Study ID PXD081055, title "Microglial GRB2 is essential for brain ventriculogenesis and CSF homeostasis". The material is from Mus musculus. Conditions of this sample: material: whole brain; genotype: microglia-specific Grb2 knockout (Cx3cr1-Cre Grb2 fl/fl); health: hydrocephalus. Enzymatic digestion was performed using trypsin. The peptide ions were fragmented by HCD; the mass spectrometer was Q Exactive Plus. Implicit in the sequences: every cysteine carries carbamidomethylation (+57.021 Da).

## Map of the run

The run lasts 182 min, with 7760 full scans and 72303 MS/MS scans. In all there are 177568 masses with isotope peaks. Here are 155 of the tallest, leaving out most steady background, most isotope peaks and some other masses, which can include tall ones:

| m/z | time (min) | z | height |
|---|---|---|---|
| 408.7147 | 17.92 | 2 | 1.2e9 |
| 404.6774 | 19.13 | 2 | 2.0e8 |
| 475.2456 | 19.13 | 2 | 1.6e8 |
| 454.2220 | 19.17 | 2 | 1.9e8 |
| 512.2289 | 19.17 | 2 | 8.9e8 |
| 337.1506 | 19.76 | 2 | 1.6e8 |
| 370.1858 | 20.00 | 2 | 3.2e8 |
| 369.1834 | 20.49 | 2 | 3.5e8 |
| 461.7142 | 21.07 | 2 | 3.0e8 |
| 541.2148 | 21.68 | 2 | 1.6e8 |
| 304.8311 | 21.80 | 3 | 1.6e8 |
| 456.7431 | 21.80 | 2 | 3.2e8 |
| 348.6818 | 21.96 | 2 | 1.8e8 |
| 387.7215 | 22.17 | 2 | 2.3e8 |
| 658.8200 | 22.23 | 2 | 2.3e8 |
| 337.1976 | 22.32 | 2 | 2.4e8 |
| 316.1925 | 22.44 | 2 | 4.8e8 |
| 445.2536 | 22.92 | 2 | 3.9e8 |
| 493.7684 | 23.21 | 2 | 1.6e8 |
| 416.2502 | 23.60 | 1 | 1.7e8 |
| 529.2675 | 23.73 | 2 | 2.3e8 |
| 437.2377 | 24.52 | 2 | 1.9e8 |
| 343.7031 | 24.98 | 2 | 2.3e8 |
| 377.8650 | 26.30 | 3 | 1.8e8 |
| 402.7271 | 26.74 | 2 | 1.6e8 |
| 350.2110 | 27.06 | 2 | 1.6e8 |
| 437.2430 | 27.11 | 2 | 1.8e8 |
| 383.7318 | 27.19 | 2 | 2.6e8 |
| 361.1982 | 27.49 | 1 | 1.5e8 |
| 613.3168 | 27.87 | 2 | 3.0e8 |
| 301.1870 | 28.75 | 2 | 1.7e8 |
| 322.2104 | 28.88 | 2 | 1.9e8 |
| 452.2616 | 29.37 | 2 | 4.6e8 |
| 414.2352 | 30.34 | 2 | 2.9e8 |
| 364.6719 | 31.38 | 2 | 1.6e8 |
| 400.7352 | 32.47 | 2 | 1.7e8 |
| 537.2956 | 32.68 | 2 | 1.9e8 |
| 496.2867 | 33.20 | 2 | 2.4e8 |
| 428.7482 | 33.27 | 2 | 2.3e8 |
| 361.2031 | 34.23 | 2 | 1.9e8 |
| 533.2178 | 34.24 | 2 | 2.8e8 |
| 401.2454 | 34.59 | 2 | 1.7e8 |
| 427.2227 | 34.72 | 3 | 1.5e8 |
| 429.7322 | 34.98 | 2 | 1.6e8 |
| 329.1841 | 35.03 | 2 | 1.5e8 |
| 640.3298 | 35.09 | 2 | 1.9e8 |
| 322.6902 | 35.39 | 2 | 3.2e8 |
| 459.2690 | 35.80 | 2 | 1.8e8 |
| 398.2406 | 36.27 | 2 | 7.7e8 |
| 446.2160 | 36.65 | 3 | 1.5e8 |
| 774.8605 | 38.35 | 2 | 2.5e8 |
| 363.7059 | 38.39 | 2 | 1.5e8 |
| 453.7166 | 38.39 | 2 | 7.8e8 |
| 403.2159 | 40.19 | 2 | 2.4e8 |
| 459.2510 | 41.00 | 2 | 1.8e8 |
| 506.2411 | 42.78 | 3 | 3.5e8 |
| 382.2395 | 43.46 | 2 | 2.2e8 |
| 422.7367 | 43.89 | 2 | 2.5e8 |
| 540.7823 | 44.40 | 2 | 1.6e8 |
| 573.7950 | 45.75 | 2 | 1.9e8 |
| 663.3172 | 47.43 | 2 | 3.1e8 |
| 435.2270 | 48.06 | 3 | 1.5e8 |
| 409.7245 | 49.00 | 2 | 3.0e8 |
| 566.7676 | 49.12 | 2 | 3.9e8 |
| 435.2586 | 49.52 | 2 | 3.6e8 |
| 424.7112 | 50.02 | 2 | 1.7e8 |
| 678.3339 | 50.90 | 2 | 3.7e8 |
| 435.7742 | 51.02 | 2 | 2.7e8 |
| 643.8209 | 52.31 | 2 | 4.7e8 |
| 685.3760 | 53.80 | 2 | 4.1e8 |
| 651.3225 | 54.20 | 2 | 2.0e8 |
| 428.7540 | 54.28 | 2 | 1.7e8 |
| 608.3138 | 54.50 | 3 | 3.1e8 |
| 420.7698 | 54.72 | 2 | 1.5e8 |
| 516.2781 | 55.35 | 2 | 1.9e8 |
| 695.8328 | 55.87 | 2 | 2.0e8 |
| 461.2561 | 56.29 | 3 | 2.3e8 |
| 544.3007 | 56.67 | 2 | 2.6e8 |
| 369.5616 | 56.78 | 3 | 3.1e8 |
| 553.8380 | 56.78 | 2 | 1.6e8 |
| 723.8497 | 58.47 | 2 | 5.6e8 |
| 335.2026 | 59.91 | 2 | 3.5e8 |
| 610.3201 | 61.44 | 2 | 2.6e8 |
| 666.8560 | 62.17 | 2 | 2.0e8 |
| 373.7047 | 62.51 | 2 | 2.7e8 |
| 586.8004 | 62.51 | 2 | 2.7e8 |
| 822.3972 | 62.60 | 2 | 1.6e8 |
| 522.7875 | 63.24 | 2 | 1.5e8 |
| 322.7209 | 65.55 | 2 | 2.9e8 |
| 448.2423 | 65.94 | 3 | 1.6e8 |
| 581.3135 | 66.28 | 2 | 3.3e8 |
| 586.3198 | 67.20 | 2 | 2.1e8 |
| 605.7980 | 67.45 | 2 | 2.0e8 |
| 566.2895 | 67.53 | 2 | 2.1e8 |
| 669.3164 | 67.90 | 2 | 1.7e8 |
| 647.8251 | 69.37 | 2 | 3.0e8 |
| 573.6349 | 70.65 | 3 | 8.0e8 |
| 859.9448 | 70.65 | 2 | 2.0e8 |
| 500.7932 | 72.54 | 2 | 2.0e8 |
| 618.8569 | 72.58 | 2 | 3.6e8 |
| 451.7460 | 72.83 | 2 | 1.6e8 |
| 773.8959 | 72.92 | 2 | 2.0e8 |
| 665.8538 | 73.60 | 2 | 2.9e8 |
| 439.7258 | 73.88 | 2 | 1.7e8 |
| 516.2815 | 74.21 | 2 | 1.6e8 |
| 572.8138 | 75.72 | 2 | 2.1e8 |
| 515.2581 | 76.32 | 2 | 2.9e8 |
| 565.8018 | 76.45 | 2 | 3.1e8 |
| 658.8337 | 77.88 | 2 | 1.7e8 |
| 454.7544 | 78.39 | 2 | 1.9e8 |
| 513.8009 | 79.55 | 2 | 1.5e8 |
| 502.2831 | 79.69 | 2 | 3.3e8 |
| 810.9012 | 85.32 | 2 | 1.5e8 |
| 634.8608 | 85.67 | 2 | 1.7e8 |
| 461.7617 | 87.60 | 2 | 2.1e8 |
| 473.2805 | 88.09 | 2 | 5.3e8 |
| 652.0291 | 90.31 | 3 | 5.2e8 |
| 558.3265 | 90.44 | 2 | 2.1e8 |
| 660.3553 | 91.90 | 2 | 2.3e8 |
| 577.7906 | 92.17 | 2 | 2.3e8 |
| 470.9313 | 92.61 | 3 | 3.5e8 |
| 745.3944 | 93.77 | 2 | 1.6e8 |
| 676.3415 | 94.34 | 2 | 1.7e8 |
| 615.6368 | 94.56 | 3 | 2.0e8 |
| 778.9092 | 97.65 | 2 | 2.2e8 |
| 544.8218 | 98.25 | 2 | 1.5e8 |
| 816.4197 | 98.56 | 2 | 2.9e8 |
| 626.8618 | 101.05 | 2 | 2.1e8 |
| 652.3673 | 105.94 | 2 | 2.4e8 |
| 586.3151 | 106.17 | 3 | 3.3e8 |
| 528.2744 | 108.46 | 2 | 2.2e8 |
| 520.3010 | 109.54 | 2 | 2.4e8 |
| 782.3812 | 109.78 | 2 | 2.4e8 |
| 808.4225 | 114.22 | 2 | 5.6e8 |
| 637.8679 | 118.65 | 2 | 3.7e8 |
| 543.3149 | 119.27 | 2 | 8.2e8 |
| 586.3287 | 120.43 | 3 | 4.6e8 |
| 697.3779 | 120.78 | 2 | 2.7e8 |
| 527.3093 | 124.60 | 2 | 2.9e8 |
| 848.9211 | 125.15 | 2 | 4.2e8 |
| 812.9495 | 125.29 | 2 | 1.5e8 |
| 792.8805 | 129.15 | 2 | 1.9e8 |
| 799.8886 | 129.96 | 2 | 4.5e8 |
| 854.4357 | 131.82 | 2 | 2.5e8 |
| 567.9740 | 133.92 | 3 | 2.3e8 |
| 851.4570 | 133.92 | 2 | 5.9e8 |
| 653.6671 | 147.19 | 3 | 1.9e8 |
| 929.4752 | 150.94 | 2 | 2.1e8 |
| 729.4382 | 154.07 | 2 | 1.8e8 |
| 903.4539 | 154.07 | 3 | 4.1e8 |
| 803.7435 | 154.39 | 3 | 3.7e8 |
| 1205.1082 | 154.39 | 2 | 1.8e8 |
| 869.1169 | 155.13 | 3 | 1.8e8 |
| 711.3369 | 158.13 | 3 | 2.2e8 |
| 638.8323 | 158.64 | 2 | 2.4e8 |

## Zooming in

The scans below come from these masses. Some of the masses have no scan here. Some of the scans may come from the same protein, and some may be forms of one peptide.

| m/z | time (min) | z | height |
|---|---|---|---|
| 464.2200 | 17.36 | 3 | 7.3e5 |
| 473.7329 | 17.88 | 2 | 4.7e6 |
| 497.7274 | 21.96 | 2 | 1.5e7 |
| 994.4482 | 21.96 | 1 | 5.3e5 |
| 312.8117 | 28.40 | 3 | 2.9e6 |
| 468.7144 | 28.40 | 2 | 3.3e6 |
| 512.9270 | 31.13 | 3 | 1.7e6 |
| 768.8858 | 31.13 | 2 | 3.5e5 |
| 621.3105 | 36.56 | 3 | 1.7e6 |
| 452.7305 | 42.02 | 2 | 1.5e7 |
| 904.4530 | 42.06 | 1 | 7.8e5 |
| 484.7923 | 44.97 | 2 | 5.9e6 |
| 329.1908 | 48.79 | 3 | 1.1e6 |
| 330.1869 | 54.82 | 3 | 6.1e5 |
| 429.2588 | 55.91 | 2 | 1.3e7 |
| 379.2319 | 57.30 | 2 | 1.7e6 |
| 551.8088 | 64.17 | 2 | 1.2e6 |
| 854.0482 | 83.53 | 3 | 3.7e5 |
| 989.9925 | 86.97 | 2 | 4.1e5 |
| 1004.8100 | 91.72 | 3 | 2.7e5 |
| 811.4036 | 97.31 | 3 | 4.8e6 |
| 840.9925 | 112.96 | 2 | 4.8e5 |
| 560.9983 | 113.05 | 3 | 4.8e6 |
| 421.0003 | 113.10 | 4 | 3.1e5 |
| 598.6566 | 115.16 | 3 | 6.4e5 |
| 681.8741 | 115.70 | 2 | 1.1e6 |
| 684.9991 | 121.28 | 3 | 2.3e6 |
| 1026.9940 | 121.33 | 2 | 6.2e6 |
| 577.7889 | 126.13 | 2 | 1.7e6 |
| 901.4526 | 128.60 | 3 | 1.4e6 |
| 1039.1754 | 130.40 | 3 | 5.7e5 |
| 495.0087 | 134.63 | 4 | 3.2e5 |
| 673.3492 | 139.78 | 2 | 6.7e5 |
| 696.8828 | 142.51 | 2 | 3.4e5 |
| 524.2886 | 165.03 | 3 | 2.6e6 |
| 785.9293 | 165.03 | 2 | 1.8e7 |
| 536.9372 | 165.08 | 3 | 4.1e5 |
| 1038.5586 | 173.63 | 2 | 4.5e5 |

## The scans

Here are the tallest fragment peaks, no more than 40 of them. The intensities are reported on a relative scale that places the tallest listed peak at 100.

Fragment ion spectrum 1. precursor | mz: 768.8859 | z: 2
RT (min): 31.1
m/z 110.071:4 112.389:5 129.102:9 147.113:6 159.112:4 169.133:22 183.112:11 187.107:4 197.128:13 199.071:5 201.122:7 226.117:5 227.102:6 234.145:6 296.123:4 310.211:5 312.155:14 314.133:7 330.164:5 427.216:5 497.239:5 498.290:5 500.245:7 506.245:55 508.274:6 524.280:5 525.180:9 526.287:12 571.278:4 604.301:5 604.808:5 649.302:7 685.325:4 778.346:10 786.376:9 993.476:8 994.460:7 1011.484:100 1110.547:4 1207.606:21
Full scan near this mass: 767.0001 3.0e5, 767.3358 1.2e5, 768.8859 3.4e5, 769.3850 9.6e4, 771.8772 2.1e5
Hits:
  LSEPVPQTNAHESK [confident]
From: 1-phosphatidylinositol 4,5-bisphosphate phosphodiesterase gamma-1 (Plcg1, Q62077)
Annotation:
147.113: y(1)
234.145: y(2)
500.245: y(4)
571.278: y(5)
685.325: y(6)
786.376: y(7)
1011.484: y(9)
506.245: y(9)++
1110.547: y(10)
1207.606: y(11)
604.301: y(11)++
201.122: b(2)
330.164: b(3)
427.216: b(4)
526.287: b(5)
129.102: y(1)-H2O
993.476: y(9)-H2O
994.460: y(9)-NH3
497.239: y(9)-H2O++
183.112: b(2)-H2O
312.155: b(3)-H2O
508.274: b(5)-H2O
498.290: a(5)
169.133: internal-PV-CO
197.128: internal-PV
226.117: internal-PQ
227.102: internal-EP
296.123: internal-SEP-H2O
314.133: internal-SEP
649.302: internal-PQTNAH
110.071: H immonium
604.808: y(11)++ isotope

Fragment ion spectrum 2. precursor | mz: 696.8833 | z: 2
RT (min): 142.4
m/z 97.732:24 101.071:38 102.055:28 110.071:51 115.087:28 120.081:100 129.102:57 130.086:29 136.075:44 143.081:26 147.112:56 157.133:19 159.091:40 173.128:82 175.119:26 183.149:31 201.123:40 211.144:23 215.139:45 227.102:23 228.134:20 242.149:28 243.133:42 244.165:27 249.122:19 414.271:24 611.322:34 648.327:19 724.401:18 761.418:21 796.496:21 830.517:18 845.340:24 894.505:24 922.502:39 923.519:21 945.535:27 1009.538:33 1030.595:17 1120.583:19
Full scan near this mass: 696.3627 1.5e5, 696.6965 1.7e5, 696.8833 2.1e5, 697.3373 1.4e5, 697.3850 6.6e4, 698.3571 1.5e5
Hits:
  AAIQDGLLGM(+15.99)FLK [confident]
From: ER membrane protein complex subunit 1 (Emc1, Q8C7X2)
Annotation:
147.112: y(1)
611.322: y(5)
724.401: y(6)
894.505: y(8)
1009.538: y(9)
143.081: b(2)
129.102: y(1)-H2O
130.086: y(1)-NH3
830.517: y(8)-CH4SO
945.535: y(9)-CH4SO
922.502: b(10)-CH4SO
115.087: a(2)
101.071: Q immonium
120.081: F immonium

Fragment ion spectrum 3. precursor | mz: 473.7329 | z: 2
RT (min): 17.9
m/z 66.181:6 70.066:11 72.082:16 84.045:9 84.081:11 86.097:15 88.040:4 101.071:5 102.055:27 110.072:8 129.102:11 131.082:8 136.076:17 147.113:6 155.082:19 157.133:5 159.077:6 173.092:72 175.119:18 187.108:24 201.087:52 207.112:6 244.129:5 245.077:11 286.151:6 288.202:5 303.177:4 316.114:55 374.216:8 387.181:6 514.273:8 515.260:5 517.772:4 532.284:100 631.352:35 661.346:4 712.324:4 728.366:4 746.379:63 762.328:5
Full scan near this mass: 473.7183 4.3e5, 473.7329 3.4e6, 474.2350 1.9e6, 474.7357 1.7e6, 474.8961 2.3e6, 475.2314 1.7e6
Hits:
  AEDVGTAQR [confident]
From: Caskin-1 (Caskin1, Q6P9K8)
Annotation:
175.119: y(1)
303.177: y(2)
374.216: y(3)
532.284: y(5)
631.352: y(6)
746.379: y(7)
201.087: b(2)
316.114: b(3)
286.151: y(2)-NH3
514.273: y(5)-H2O
515.260: y(5)-NH3
728.366: y(7)-H2O
173.092: a(2)
131.082: internal-GT-CO
159.077: internal-GT
245.077: internal-ED
72.082: V immonium
84.045: E-H2O immonium
88.040: D immonium
101.071: Q immonium
102.055: E immonium

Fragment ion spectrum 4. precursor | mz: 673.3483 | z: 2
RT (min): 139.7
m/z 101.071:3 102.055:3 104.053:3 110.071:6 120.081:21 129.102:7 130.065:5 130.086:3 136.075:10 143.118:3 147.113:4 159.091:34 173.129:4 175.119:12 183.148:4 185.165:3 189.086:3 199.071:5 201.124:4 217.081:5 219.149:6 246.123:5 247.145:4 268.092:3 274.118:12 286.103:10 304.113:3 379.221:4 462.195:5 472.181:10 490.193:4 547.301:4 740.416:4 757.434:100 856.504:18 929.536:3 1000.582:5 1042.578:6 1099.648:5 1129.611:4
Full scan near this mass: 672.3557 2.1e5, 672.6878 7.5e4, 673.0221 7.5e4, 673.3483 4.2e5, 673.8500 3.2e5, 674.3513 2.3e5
Hits:
  DTSWVPISWVR [confident]
From: Membrane associated guanylate kinase-like protein (Mpp3, Q6XE40)
Annotation:
175.119: y(1)
547.301: y(4)
757.434: y(6)
379.221: y(6)++
856.504: y(7)
1042.578: y(8)
1129.611: y(9)
217.081: b(2)
304.113: b(3)
490.193: b(4)
199.071: b(2)-H2O
286.103: b(3)-H2O
472.181: b(4)-H2O
189.086: a(2)
462.195: a(4)
173.129: internal-IS-CO
201.124: internal-IS
246.123: internal-SW-CO
274.118: internal-SW
159.091: W immonium

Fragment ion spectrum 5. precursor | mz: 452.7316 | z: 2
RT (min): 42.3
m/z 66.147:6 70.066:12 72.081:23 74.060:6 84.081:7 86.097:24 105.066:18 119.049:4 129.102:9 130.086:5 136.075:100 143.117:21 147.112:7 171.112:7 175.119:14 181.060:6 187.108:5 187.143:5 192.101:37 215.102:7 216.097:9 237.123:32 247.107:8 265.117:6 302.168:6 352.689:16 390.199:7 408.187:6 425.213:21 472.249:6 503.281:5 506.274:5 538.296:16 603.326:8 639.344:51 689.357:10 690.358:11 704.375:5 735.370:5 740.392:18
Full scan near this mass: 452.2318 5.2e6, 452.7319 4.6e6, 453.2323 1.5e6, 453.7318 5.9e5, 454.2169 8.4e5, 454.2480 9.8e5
Hits:
  VDSPMLSR [probable]
From: Serine/threonine-protein kinase BRSK1 (Brsk1, Q5RJI5)
Annotation:
175.119: y(1)
506.274: y(4)
603.326: y(5)
302.168: y(5)++
690.358: y(6)
215.102: b(2)
187.108: a(2)
70.066: P immonium
72.081: V immonium
86.097: L/I immonium
Likely interfering peptide: YTTLSYR (2+, m/z 452.23): b(2) 265.117, y(3) 425.213, y(4) 538.296, y(5) 639.344, y(6) 740.392

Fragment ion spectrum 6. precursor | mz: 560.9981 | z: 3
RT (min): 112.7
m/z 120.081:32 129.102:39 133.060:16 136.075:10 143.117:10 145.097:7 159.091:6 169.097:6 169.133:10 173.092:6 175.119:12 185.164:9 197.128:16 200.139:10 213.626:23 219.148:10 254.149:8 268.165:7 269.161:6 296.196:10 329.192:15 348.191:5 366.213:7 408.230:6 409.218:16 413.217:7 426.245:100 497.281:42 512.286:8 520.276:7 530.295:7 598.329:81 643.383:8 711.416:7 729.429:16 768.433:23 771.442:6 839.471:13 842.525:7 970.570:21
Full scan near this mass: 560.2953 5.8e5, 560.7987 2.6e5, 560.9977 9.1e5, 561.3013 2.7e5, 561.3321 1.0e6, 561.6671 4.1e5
Hits:
  AKPVVSFIAGITAPPGR [confident]
From: Succinate--CoA ligase [ADP/GDP-forming] subunit alpha, mitochondrial (Suclg1, Q9WUM5)
Annotation:
175.119: y(1)
329.192: y(3)
426.245: y(4)
213.626: y(4)++
497.281: y(5)
598.329: y(6)
711.416: y(7)
768.433: y(8)
839.471: y(9)
200.139: b(2)
729.429: b(7)
970.570: b(10)
409.218: y(4)-NH3
145.097: internal-TA-CO
169.097: internal-AP
169.133: internal-PV-CO
173.092: internal-TA
197.128: internal-PV
296.196: internal-PVV
348.191: internal-SFI
530.295: internal-PVVSF
643.383: internal-PVVSFI
120.081: F immonium

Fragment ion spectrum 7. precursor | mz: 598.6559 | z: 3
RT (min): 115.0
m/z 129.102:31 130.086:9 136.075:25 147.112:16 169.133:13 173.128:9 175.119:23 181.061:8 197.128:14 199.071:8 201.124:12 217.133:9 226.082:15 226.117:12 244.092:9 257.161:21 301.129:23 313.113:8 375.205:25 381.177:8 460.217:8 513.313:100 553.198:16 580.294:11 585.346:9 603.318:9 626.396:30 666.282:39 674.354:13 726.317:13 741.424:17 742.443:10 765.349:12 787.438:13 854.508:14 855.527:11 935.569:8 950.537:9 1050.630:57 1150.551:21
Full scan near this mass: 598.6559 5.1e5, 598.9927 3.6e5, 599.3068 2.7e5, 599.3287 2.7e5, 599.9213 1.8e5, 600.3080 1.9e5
Hits:
  ENSLYHPVLDIPQIR [confident]
From: Ral GTPase-activating protein subunit alpha-1 (Ralgapa1, Q6GYP7)
Annotation:
175.119: y(1)
513.313: y(4)
257.161: y(4)++
626.396: y(5)
741.424: y(6)
854.508: y(7)
1050.630: y(9)
244.092: b(2)
935.569: y(8)-H2O
585.346: y(10)-H2O++
226.082: b(2)-H2O
313.113: b(3)-H2O
726.317: b(6)-H2O
1150.551: b(10)-H2O
169.133: internal-PV-CO
173.128: internal-SL-CO
197.128: internal-PV
201.124: internal-SL
226.117: internal-PQ
301.129: internal-YH
136.075: Y immonium

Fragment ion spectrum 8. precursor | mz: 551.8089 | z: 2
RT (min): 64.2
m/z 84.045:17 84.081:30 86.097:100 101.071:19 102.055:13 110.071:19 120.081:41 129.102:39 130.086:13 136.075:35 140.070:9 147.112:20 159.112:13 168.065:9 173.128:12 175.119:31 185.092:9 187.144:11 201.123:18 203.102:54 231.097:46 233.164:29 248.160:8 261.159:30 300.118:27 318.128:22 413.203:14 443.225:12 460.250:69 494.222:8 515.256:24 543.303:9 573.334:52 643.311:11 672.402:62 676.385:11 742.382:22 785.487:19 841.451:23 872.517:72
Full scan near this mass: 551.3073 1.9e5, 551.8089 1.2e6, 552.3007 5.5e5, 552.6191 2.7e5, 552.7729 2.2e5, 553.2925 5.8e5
Hits:
  TESLVIPSTR [confident]
From: Phosphofurin acidic cluster sorting protein 2 (Pacs2, Q3V3Q7)
Annotation:
175.119: y(1)
460.250: y(4)
573.334: y(5)
672.402: y(6)
785.487: y(7)
872.517: y(8)
231.097: b(2)
318.128: b(3)
443.225: y(4)-NH3
300.118: b(3)-H2O
413.203: b(4)-H2O
203.102: a(2)
173.128: internal-SL-CO
185.092: internal-PS
201.123: internal-SL
84.045: E-H2O immonium
86.097: L/I immonium
102.055: E immonium

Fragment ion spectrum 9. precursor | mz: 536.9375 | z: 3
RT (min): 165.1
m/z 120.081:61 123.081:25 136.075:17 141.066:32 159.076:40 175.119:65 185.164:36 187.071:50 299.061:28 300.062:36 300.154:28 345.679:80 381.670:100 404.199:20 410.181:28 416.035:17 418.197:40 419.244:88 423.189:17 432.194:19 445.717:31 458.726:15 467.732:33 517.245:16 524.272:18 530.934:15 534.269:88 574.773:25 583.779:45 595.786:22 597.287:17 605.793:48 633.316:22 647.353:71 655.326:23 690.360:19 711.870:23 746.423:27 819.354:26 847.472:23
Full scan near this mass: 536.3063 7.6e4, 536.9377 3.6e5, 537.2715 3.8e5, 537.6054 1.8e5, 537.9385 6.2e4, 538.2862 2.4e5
Hits:
  GELVPLDTVLDMLR with a calcium ion in place of two protons (+37.947 Da); the site is not settled [probable]
From: Adenylate kinase isoenzyme 1 (Ak1, Q9R0Y5)
Annotation:
175.119: y(1)
419.244: y(3)
534.269: y(4)
647.353: y(5)
746.423: y(6)
847.472: y(7)
605.793: y(10)++
655.326: y(11)++
711.870: y(12)++
187.071: b(2)
300.154: b(3)
517.245: y(4)-NH3
597.287: y(10)-NH3++
159.076: a(2)
530.934: prec-H2O+++

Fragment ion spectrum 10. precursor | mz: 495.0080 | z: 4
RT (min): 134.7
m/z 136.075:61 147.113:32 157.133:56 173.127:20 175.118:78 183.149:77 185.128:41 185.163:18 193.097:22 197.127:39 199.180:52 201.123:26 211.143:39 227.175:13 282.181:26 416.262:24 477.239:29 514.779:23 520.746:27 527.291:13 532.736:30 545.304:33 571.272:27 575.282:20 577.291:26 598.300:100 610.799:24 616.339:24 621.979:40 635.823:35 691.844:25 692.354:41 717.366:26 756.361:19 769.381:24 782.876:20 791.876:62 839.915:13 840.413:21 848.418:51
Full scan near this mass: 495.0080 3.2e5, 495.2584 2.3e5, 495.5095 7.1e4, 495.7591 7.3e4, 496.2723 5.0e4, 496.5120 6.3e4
Hits: unidentified

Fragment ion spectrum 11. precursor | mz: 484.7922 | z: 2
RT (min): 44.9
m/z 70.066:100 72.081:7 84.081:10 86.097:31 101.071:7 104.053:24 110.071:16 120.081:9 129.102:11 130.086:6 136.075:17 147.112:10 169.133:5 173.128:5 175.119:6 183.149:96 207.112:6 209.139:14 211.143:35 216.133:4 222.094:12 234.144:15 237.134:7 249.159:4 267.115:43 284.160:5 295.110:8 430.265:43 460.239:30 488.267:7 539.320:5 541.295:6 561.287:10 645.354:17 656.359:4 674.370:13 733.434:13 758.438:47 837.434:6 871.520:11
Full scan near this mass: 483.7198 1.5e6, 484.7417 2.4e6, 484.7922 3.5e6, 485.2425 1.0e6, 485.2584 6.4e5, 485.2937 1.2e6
Hits:
  PILSQPVSK [confident]
From: Caskin-1 (Caskin1, Q6P9K8)
Annotation:
147.112: y(1)
234.144: y(2)
430.265: y(4)
645.354: y(6)
758.438: y(7)
871.520: y(8)
211.143: b(2)
539.320: b(5)
129.102: y(1)-H2O
130.086: y(1)-NH3
216.133: y(2)-H2O
541.295: y(5)-NH3
183.149: a(2)
284.160: internal-PVS
70.066: P immonium
72.081: V immonium
84.081: K-NH3 immonium
86.097: L/I immonium
101.071: Q immonium

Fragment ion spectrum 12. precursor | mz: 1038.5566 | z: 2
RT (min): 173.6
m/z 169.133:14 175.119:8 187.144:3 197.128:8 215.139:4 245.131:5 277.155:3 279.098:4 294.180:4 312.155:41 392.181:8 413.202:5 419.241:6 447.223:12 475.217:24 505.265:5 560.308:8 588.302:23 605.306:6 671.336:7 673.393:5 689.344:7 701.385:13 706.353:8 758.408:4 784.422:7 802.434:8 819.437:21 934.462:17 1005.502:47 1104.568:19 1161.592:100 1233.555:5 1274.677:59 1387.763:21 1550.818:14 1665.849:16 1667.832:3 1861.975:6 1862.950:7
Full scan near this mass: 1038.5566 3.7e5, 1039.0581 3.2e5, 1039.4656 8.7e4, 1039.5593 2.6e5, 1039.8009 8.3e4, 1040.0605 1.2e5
Hits:
  LTPVDYLLGVADLTGELMR [confident]
From: Translin-associated protein X (Tsnax, Q9QZE7)
Annotation:
175.119: y(1)
419.241: y(3)
605.306: y(5)
706.353: y(6)
819.437: y(7)
934.462: y(8)
1005.502: y(9)
1104.568: y(10)
1161.592: y(11)
1274.677: y(12)
1387.763: y(13)
1550.818: y(14)
1665.849: y(15)
1861.975: y(17)
215.139: b(2)
689.344: b(6)
802.434: b(7)
197.128: b(2)-H2O
294.180: b(3)-H2O
671.336: b(6)-H2O
784.422: b(7)-H2O
187.144: a(2)
245.131: internal-LM
277.155: internal-YL
279.098: internal-DY
312.155: internal-PVD
392.181: internal-DYL
413.202: internal-TPVD
475.217: internal-PVDY
505.265: internal-DYLL
588.302: internal-PVDYL
701.385: internal-PVDYLL

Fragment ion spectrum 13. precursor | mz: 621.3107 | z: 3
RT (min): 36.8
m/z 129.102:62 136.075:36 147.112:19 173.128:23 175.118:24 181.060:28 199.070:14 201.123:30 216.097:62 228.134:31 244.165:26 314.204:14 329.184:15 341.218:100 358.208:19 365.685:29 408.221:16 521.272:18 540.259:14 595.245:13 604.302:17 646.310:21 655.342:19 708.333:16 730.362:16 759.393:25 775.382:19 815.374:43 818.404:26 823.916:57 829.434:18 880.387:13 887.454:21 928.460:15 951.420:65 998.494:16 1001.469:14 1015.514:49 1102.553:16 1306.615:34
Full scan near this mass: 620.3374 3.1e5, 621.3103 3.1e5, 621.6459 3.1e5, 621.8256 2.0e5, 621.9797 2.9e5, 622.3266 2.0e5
Hits:
  SQPPAAHAGQVYGEQPPK [probable]
From: Caskin-1 (Caskin1, Q6P9K8)
Annotation:
147.112: y(1)
244.165: y(2)
341.218: y(3)
655.342: y(6)
818.404: y(7)
1102.553: y(10)
775.382: y(15)++
823.916: y(16)++
216.097: b(2)
604.302: b(12)++
129.102: y(1)-H2O
199.070: b(2)-NH3
136.075: Y immonium

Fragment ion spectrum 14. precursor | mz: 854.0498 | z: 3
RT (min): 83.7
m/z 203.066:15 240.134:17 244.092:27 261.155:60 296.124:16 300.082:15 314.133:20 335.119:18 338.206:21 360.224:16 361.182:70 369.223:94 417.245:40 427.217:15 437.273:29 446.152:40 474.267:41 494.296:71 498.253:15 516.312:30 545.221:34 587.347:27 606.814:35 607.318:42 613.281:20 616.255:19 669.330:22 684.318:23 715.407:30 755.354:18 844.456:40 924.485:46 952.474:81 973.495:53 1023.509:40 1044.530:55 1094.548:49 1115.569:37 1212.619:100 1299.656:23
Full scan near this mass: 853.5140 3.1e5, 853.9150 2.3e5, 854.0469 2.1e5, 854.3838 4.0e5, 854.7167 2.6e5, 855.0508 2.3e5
Hits:
  DSDQVAQSDGEESPAAEEQLLGER [confident]
From: Protein transport protein Sec31A (Sec31a, Q3UPL0)
Annotation:
361.182: y(3)
474.267: y(4)
587.347: y(5)
715.407: y(6)
844.456: y(7)
973.495: y(8)
1044.530: y(9)
1115.569: y(10)
1212.619: y(11)
606.814: y(11)++
1299.656: y(12)
203.066: b(2)
446.152: b(4)
545.221: b(5)
616.255: b(6)
300.082: b(3)-H2O
240.134: internal-PAA
244.092: internal-DQ
296.124: internal-ESP-H2O
314.133: internal-ESP
607.318: y(11)++ isotope

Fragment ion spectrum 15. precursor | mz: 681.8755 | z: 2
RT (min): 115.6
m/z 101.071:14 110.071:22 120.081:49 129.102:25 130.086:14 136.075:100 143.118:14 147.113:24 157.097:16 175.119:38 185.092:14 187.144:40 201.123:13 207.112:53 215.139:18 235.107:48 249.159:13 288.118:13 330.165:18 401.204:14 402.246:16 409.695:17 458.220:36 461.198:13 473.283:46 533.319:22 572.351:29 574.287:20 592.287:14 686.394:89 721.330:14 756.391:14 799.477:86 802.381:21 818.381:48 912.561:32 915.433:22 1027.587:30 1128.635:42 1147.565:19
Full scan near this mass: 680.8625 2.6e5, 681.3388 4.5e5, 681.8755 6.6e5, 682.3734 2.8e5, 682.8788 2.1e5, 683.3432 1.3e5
Hits:
  YATDLLNVALNR [confident]
From: 3-keto-steroid reductase/17-beta-hydroxysteroid dehydrogenase 7 (Hsd17b7, O88736)
Annotation:
175.119: y(1)
402.246: y(3)
473.283: y(4)
572.351: y(5)
686.394: y(6)
799.477: y(7)
912.561: y(8)
1027.587: y(9)
1128.635: y(10)
235.107: b(2)
207.112: a(2)
288.118: internal-ATD
330.165: internal-TDL
401.204: internal-ATDL
136.075: Y immonium

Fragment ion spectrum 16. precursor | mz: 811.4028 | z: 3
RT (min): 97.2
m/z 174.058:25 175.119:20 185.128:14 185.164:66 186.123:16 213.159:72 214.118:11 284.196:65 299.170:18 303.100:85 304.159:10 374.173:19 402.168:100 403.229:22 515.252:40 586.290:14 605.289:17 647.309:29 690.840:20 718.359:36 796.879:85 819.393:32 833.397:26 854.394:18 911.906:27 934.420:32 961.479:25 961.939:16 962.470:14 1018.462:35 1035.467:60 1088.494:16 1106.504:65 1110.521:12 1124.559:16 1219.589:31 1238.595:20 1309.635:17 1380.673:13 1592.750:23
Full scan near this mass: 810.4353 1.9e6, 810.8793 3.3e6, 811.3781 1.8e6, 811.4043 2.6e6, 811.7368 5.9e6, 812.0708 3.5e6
Hits:
  VIAINVDDPDAANYKDISDVER [confident]
From: Inorganic pyrophosphatase (Ppa1, Q9D819)
Annotation:
175.119: y(1)
304.159: y(2)
403.229: y(3)
605.289: y(5)
833.397: y(7)
1124.559: y(9)
1238.595: y(10)
1309.635: y(11)
1380.673: y(12)
690.840: y(12)++
1592.750: y(14)
796.879: y(14)++
854.394: y(15)++
911.906: y(16)++
1018.462: y(18)++
1110.521: y(20)++
213.159: b(2)
284.196: b(3)
185.164: a(2)
185.128: internal-IA
186.123: internal-NV-CO
214.118: internal-NV
299.170: internal-AIN

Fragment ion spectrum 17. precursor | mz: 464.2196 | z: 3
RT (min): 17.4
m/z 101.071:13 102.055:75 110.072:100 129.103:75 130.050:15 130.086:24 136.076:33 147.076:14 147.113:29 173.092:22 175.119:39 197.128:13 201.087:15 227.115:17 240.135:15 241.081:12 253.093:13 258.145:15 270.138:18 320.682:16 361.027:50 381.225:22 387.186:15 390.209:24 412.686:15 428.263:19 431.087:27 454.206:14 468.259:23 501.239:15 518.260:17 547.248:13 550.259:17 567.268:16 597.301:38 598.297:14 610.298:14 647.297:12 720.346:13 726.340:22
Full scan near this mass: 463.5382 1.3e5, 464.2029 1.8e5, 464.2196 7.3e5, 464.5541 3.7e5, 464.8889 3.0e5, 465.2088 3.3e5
Hits:
  ELRSEEENQEK [probable]
From: Serine/threonine-protein kinase BRSK1 (Brsk1, Q5RJI5)
Annotation:
147.113: y(1)
518.260: y(4)
647.297: y(5)
129.103: y(1)-H2O
130.086: y(1)-NH3
258.145: y(2)-H2O
387.186: y(3)-NH3
501.239: y(4)-NH3
381.225: b(3)-H2O
468.259: b(4)-H2O
597.301: b(5)-H2O
726.340: b(6)-H2O
102.055: a(1)
101.071: Q immonium

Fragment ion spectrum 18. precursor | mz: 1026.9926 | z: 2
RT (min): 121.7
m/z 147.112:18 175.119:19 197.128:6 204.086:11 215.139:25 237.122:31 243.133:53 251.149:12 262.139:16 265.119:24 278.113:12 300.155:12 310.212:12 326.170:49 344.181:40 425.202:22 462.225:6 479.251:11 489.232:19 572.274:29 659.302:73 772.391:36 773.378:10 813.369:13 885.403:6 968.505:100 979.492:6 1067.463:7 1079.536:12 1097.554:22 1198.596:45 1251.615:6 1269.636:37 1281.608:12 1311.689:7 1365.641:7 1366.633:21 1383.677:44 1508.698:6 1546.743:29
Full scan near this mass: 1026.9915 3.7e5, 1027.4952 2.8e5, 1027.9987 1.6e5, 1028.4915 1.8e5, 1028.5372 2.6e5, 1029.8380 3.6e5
Hits:
  LETYYNATEPVISFYDK [confident]
From: Adenylate kinase isoenzyme 1 (Ak1, Q9R0Y5)
Annotation:
147.112: y(1)
262.139: y(2)
425.202: y(3)
572.274: y(4)
659.302: y(5)
772.391: y(6)
968.505: y(8)
1097.554: y(9)
1198.596: y(10)
1269.636: y(11)
1383.677: y(12)
1546.743: y(13)
243.133: b(2)
344.181: b(3)
1281.608: b(11)
1079.536: y(9)-H2O
1251.615: y(11)-H2O
326.170: b(3)-H2O
489.232: b(4)-H2O
1067.463: b(9)-H2O
215.139: a(2)
197.128: internal-PV
237.122: internal-TY-CO
265.119: internal-TY
278.113: internal-YN
310.212: internal-PVI

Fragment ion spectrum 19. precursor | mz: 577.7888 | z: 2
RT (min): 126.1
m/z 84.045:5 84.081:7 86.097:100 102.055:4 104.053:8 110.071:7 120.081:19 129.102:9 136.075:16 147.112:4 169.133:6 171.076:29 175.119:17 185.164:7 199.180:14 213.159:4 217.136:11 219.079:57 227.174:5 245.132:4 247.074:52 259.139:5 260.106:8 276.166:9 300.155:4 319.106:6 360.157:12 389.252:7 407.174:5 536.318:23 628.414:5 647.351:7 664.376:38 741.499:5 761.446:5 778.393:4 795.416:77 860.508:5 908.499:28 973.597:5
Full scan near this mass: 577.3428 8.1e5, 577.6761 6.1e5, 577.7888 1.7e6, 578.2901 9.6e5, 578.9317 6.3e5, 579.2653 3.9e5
Hits:
  DMIMQFITR [confident]
From: Dynamin-3 (Dnm3, Q8BZ98)
Annotation:
175.119: y(1)
276.166: y(2)
389.252: y(3)
536.318: y(4)
664.376: y(5)
795.416: y(6)
908.499: y(7)
247.074: b(2)
360.157: b(3)
259.139: y(2)-NH3
647.351: y(5)-NH3
778.393: y(6)-NH3
219.079: a(2)
217.136: internal-MI-CO
245.132: internal-MI
260.106: internal-MQ
407.174: internal-MQF
84.045: Q-NH3 immonium
86.097: L/I immonium
104.053: M immonium
120.081: F immonium

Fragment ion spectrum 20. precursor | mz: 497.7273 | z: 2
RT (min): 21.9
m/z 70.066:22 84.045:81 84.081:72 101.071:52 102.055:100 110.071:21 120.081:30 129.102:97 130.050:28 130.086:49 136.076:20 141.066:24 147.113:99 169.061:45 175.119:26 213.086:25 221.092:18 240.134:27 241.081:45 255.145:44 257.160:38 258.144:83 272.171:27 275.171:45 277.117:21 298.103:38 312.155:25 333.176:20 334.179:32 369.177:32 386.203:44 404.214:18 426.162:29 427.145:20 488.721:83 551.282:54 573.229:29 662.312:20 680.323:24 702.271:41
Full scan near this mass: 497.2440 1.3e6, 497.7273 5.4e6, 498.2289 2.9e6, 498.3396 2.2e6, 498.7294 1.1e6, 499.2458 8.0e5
Hits:
  QGEEFEQK [confident]
From: Adenylate kinase isoenzyme 1 (Ak1, Q9R0Y5)
Annotation:
147.113: y(1)
275.171: y(2)
404.214: y(3)
551.282: y(4)
680.323: y(5)
129.102: y(1)-H2O
130.086: y(1)-NH3
257.160: y(2)-H2O
258.144: y(2)-NH3
386.203: y(3)-H2O
662.312: y(5)-H2O
169.061: b(2)-NH3
298.103: b(3)-NH3
426.162: b(4)-H2O
427.145: b(4)-NH3
573.229: b(5)-H2O
702.271: b(6)-H2O
101.071: a(1)
488.721: prec-H2O++
277.117: internal-EF
84.045: E-H2O immonium
84.081: K-NH3 immonium
102.055: E immonium
120.081: F immonium

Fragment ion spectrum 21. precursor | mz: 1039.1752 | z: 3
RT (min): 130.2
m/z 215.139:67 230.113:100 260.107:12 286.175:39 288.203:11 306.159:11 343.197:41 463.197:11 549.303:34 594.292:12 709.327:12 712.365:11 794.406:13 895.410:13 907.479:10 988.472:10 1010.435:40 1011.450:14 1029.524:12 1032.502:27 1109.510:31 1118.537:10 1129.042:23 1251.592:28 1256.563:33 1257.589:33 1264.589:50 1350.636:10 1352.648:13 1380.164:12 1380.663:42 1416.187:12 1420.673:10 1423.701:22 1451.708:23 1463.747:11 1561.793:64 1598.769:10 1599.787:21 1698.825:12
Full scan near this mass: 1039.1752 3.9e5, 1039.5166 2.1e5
Hits:
  TLAAGSINMAEVMQHPSEGGQVLSLCSSIK [probable]
From: Phosphofurin acidic cluster sorting protein 2 (Pacs2, Q3V3Q7)
Annotation:
594.292: y(5)
794.406: y(7)
907.479: y(8)
1561.793: y(15)
1698.825: y(16)
1129.042: y(21)++
1251.592: y(23)++
1380.164: y(26)++
215.139: b(2)
286.175: b(3)

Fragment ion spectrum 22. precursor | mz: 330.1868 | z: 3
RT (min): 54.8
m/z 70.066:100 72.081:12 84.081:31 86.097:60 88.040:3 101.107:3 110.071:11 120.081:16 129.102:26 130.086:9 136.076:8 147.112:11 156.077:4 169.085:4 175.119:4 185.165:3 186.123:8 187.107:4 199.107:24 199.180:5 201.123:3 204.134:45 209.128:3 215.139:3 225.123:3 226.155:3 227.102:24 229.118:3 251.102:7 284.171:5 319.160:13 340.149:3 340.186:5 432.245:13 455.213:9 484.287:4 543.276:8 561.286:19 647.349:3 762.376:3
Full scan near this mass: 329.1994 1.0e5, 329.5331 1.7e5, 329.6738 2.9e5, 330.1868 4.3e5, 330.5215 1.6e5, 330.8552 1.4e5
Hits:
  LLDYSLHK [confident]
From: Protein canopy homolog 3 (Cnpy3, Q9DAU1)
Annotation:
147.112: y(1)
284.171: y(2)
484.287: y(4)
647.349: y(5)
762.376: y(6)
129.102: y(1)-H2O
130.086: y(1)-NH3
199.180: a(2)
84.081: K-NH3 immonium
86.097: L/I immonium
88.040: D immonium
101.107: K immonium
110.071: H immonium
136.076: Y immonium

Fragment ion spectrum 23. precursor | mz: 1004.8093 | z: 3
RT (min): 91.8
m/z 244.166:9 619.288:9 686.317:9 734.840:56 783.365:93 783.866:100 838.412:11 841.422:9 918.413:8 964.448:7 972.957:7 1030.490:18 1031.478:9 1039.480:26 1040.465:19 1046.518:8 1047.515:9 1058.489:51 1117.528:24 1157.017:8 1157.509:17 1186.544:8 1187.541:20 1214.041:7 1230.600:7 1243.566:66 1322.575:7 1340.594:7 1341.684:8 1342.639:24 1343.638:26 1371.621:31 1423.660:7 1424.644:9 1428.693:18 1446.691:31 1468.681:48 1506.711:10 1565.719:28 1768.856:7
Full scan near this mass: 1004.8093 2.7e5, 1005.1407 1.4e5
Hits:
  KTPQSLEMMAIESPPPSEPAAAECQSPK picked at isotope +1 [probable]
From: Caskin-1 (Caskin1, Q6P9K8)
Annotation:
244.166: y(2)
619.288: y(5)
1058.489: y(10)
1187.541: y(11)
1371.621: y(13)
686.317: y(13)++
1468.681: y(14)
734.840: y(14)++
1565.719: y(15)
783.365: y(15)++
1046.518: b(9)
1117.528: b(10)
1230.600: b(11)
1446.691: b(13)
1040.465: y(10)-H2O
1342.639: b(12)-NH3
1428.693: b(13)-H2O
1424.644: b(27)-NH3++
783.866: y(15)++ isotope
1047.515: b(9) isotope
1343.638: b(12)-NH3 isotope

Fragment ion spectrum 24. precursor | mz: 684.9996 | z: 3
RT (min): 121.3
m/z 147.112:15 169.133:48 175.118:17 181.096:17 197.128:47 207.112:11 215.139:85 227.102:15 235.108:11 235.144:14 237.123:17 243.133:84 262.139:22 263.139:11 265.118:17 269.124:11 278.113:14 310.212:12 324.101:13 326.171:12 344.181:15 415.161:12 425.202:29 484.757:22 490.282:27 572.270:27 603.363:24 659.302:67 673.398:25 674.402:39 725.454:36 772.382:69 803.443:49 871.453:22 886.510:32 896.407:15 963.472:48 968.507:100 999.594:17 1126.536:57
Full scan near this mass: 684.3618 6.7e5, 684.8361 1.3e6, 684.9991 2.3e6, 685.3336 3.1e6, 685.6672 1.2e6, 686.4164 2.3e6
Same neutral mass as scan 18, at another charge and at about the same time. Recurring here: scan 18's b(3), y(1), y(2), y(3), y(4), y(5), y(6) and y(8).
Hits:
  LETYYNATEPVISFYDK [confident]
From: Adenylate kinase isoenzyme 1 (Ak1, Q9R0Y5)
Annotation:
147.112: y(1)
262.139: y(2)
425.202: y(3)
572.270: y(4)
659.302: y(5)
772.382: y(6)
871.453: y(7)
968.507: y(8)
484.757: y(8)++
243.133: b(2)
344.181: b(3)
326.171: b(3)-H2O
215.139: a(2)
169.133: internal-PV-CO
197.128: internal-PV
207.112: internal-SF-CO
227.102: internal-EP
235.108: internal-SF
237.123: internal-TY-CO
265.118: internal-TY
278.113: internal-YN
310.212: internal-PVI

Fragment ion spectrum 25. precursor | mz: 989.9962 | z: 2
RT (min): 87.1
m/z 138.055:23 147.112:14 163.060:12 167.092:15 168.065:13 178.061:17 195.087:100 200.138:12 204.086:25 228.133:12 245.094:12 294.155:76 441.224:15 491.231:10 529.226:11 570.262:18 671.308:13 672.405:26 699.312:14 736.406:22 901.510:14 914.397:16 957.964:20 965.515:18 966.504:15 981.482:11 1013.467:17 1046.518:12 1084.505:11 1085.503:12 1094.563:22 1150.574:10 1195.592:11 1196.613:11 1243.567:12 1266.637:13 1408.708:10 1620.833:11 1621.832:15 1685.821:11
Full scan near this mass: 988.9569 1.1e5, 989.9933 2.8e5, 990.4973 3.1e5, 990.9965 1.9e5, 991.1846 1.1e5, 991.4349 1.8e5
Hits:
  LPSSGEAAATPTMSMTVVTK [probable]
From: Phosphofurin acidic cluster sorting protein 2 (Pacs2, Q3V3Q7)
Annotation:
147.112: y(1)
1195.592: y(11)
1266.637: y(12)
1408.708: y(14)
981.482: prec-NH3++
Likely interfering peptide: GHVFEESQVAGTPM(+15.99)FVVK (2+, m/z 989.49): b(2) 195.087, b(3) 294.155, b(4) 441.224, b(5) 570.262, y(6) 736.406, b(8) 914.397, b(9) 1013.467, b(10) 1084.505

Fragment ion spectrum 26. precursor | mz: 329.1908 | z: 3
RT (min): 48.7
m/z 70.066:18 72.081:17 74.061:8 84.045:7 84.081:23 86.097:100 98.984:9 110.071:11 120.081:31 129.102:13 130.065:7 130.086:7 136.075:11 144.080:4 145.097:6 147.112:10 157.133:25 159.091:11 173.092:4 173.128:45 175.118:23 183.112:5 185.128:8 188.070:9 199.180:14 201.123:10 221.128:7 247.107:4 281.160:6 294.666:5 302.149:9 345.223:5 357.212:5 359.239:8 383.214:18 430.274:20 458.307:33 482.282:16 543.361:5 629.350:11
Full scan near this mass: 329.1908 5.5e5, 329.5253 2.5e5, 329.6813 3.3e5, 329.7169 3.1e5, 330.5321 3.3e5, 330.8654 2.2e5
Hits:
  ALATFVAHR [confident]
From: Acyl-coenzyme A thioesterase 11 (Acot11, Q8VHQ9)
Annotation:
175.118: y(1)
383.214: y(3)
482.282: y(4)
629.350: y(5)
185.128: b(2)
357.212: b(4)
157.133: a(2)
145.097: internal-AT-CO
173.092: internal-AT
72.081: V immonium
74.061: T immonium
86.097: L/I immonium
110.071: H immonium
120.081: F immonium

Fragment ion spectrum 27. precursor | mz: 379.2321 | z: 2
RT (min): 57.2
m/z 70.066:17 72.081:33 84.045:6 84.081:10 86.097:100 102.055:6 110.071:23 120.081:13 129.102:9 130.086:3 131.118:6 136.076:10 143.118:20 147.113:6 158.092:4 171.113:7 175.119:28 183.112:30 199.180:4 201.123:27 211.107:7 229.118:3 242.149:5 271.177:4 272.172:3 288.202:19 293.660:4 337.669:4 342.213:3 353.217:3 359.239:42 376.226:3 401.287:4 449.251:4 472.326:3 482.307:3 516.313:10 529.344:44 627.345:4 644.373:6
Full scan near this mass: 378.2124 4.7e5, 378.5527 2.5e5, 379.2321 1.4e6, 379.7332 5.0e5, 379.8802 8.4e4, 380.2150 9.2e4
Hits:
  EVGLALR [confident]
From: Focal adhesion kinase 1 (Ptk2, P34152) (or a close relative)
Annotation:
175.119: y(1)
288.202: y(2)
359.239: y(3)
472.326: y(4)
529.344: y(5)
229.118: b(2)
158.092: y(1)-NH3
271.177: y(2)-NH3
342.213: y(3)-NH3
211.107: b(2)-H2O
102.055: a(1)
201.123: a(2)
143.118: internal-GL-CO
171.113: internal-GL
242.149: internal-GLA
72.081: V immonium
84.045: E-H2O immonium
86.097: L/I immonium

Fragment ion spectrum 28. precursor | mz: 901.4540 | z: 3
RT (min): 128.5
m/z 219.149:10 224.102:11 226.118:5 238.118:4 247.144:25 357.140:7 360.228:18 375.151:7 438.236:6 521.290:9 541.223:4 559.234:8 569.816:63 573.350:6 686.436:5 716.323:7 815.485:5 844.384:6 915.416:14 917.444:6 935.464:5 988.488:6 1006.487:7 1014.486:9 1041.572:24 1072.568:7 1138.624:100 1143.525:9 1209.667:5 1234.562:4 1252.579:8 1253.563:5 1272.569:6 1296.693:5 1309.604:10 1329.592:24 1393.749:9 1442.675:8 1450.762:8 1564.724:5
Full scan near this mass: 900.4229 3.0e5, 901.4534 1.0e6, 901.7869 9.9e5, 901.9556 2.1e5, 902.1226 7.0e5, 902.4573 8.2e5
Hits:
  TGSEPSPPQGGGSLGPSAPPEEIWVLR [probable]
From: Caskin-1 (Caskin1, Q6P9K8)
Annotation:
573.350: y(4)
686.436: y(5)
1041.572: y(8)
521.290: y(8)++
1138.624: y(9)
569.816: y(9)++
1209.667: y(10)
1296.693: y(11)
1393.749: y(12)
1450.762: y(13)
1072.568: y(21)++
375.151: b(4)
559.234: b(6)
1252.579: b(14)
1309.604: b(15)
1564.724: b(18)
357.140: b(4)-H2O
541.223: b(6)-H2O
1234.562: b(14)-H2O
226.118: internal-PQ

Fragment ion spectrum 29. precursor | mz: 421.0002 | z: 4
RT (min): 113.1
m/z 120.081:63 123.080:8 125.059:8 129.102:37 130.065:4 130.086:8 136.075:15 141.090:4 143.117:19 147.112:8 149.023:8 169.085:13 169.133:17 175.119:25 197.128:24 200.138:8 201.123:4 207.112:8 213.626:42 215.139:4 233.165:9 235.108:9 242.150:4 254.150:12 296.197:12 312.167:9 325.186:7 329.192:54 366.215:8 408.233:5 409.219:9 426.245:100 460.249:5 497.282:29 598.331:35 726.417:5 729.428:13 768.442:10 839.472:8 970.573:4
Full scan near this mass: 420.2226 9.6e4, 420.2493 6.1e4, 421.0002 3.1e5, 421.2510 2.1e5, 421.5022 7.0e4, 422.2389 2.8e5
The same neutral mass as scan 6, at another charge and at about the same time. The peaks in common include that scan's y(1), y(3), y(4), y(4)++, y(5), y(6), y(8) and y(9).
Hits:
  AKPVVSFIAGITAPPGR [confident]
From: Succinate--CoA ligase [ADP/GDP-forming] subunit alpha, mitochondrial (Suclg1, Q9WUM5)
Annotation:
175.119: y(1)
329.192: y(3)
426.245: y(4)
213.626: y(4)++
497.282: y(5)
598.331: y(6)
768.442: y(8)
839.472: y(9)
200.138: b(2)
729.428: b(7)
970.573: b(10)
312.167: y(3)-NH3
408.233: y(4)-H2O
409.219: y(4)-NH3
169.133: internal-PV-CO
197.128: internal-PV
207.112: internal-SF-CO
215.139: internal-IT
235.108: internal-SF
242.150: internal-IAG
296.197: internal-PVV
120.081: F immonium

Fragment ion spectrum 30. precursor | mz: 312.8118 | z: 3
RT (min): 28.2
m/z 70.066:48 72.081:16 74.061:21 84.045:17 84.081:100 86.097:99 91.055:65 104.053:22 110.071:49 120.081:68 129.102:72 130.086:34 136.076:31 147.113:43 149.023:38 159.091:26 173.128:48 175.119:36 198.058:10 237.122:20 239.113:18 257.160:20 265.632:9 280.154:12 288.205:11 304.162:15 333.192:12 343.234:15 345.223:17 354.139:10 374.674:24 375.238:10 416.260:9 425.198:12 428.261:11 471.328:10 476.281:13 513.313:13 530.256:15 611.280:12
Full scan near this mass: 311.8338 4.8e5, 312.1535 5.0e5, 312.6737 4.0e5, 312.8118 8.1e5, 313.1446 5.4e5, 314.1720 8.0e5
Hits:
  STHDYWK [confident]
From: Inorganic pyrophosphatase (Ppa1, Q9D819)
Annotation:
147.113: y(1)
74.061: y(1)++
333.192: y(2)
611.280: y(4)
374.674: y(5)++
425.198: y(6)++
129.102: y(1)-H2O
130.086: y(1)-NH3
354.139: internal-THD
84.081: K-NH3 immonium
110.071: H immonium
136.076: Y immonium
159.091: W immonium

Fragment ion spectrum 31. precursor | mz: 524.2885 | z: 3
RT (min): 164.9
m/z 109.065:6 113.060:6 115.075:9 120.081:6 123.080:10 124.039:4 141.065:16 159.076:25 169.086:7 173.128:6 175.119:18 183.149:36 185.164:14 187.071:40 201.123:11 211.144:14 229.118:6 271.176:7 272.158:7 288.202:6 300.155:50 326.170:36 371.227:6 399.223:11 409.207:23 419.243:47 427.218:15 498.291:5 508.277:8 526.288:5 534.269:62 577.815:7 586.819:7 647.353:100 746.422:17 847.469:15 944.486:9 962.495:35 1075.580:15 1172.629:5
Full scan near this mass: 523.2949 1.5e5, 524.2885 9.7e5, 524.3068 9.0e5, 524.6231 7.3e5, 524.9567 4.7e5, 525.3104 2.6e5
Compared with scan 9, the neutral mass is about 37.95 Da lighter. The peaks in common include scan 9's b(2), b(3), y(1), y(3), y(4), y(5), y(6) and y(7). Shifted by that mass, divided by the ion's charge: scan 9's y(10)++ to 586.819.
Hits:
  GELVPLDTVLDMLR [confident]
From: Adenylate kinase isoenzyme 1 (Ak1, Q9R0Y5)
Annotation:
175.119: y(1)
288.202: y(2)
419.243: y(3)
534.269: y(4)
647.353: y(5)
746.422: y(6)
847.469: y(7)
962.495: y(8)
1075.580: y(9)
1172.629: y(10)
586.819: y(10)++
187.071: b(2)
300.155: b(3)
399.223: b(4)
271.176: y(2)-NH3
944.486: y(8)-H2O
577.815: y(10)-H2O++
159.076: a(2)
272.158: a(3)
371.227: a(4)
173.128: internal-TV-CO
183.149: internal-PL-CO
201.123: internal-TV
211.144: internal-PL
229.118: internal-LD
326.170: internal-PLD
427.218: internal-PLDT
526.288: internal-PLDTV

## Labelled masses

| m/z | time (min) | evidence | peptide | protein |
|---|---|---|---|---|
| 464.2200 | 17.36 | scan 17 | ELRSEEENQEK | Brsk1 |
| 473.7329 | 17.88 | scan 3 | AEDVGTAQR | Caskin1 |
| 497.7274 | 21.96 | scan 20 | QGEEFEQK | Ak1 |
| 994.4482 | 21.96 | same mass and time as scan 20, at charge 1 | QGEEFEQK | Ak1 |
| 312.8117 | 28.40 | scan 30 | STHDYWK | Ppa1 |
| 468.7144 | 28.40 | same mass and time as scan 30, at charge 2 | STHDYWK | Ppa1 |
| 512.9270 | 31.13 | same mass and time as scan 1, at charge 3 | LSEPVPQTNAHESK | Plcg1 |
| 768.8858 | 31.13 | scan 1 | LSEPVPQTNAHESK | Plcg1 |
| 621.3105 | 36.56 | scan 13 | SQPPAAHAGQVYGEQPPK | Caskin1 |
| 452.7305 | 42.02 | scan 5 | VDSPMLSR | Brsk1 |
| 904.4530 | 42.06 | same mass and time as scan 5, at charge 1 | VDSPMLSR | Brsk1 |
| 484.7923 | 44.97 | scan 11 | PILSQPVSK | Caskin1 |
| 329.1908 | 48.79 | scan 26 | ALATFVAHR | Acot11 |
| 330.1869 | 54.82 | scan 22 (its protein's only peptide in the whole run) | LLDYSLHK | Cnpy3 (rests on one peptide) |
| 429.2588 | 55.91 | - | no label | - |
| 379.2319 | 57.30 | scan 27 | EVGLALR | Ptk2 (or a close relative) |
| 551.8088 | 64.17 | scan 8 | TESLVIPSTR | Pacs2 |
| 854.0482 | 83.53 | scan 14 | DSDQVAQSDGEESPAAEEQLLGER | Sec31a |
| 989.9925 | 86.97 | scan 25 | LPSSGEAAATPTMSMTVVTK | Pacs2 |
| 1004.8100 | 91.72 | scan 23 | KTPQSLEMMAIESPPPSEPAAAECQSPK picked at isotope +1 | Caskin1 |
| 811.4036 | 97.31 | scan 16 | VIAINVDDPDAANYKDISDVER | Ppa1 |
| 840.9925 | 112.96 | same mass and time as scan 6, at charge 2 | AKPVVSFIAGITAPPGR | Suclg1 |
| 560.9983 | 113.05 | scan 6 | AKPVVSFIAGITAPPGR | Suclg1 |
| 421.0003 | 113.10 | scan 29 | AKPVVSFIAGITAPPGR | Suclg1 |
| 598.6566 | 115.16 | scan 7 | ENSLYHPVLDIPQIR | Ralgapa1 |
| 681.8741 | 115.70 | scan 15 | YATDLLNVALNR | Hsd17b7 |
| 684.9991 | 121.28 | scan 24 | LETYYNATEPVISFYDK | Ak1 |
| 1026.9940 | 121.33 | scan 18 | LETYYNATEPVISFYDK | Ak1 |
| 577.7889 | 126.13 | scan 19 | DMIMQFITR | Dnm3 |
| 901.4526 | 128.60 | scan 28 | TGSEPSPPQGGGSLGPSAPPEEIWVLR | Caskin1 |
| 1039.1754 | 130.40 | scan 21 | TLAAGSINMAEVMQHPSEGGQVLSLCSSIK | Pacs2 |
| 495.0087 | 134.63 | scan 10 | no label | - |
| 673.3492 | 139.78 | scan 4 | DTSWVPISWVR | Mpp3 |
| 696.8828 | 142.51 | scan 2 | AAIQDGLLGM(+15.99)FLK | Emc1 |
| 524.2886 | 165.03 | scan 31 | GELVPLDTVLDMLR | Ak1 |
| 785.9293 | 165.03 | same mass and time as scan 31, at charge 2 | GELVPLDTVLDMLR | Ak1 |
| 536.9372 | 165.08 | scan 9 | GELVPLDTVLDMLR and a calcium ion in place of two protons (+37.947 Da), position not fixed by the fragments | Ak1 |
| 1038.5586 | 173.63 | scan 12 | LTPVDYLLGVADLTGELMR | Tsnax |

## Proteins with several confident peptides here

- Scans 3, 11, 13, 23 and 28: 5 peptides of Caskin-1 (Caskin1, Q6P9K8). These scans cover residues 13-21, 353-379, 446-463, 625-652 and 1232-1240 of its 1431 residues.
- Scans 5 and 17: 2 peptides of Serine/threonine-protein kinase BRSK1 (Brsk1, Q5RJI5). These scans cover residues 338-348 and 382-389 of its 778 residues.
- Scans 8, 21 and 25: 3 peptides of Phosphofurin acidic cluster sorting protein 2 (Pacs2, Q3V3Q7). These scans cover residues 101-130, 385-394 and 761-780 of its 862 residues.
- Scans 9, 18, 20, 24 and 31: 3 peptides of Adenylate kinase isoenzyme 1 (Ak1, Q9R0Y5). These scans cover residues 64-77, 101-108 and 150-166 of its 194 residues.
- Scans 16 and 30: 2 peptides of Inorganic pyrophosphatase (Ppa1, Q9D819). These scans cover residues 156-177 and 222-228 of its 289 residues.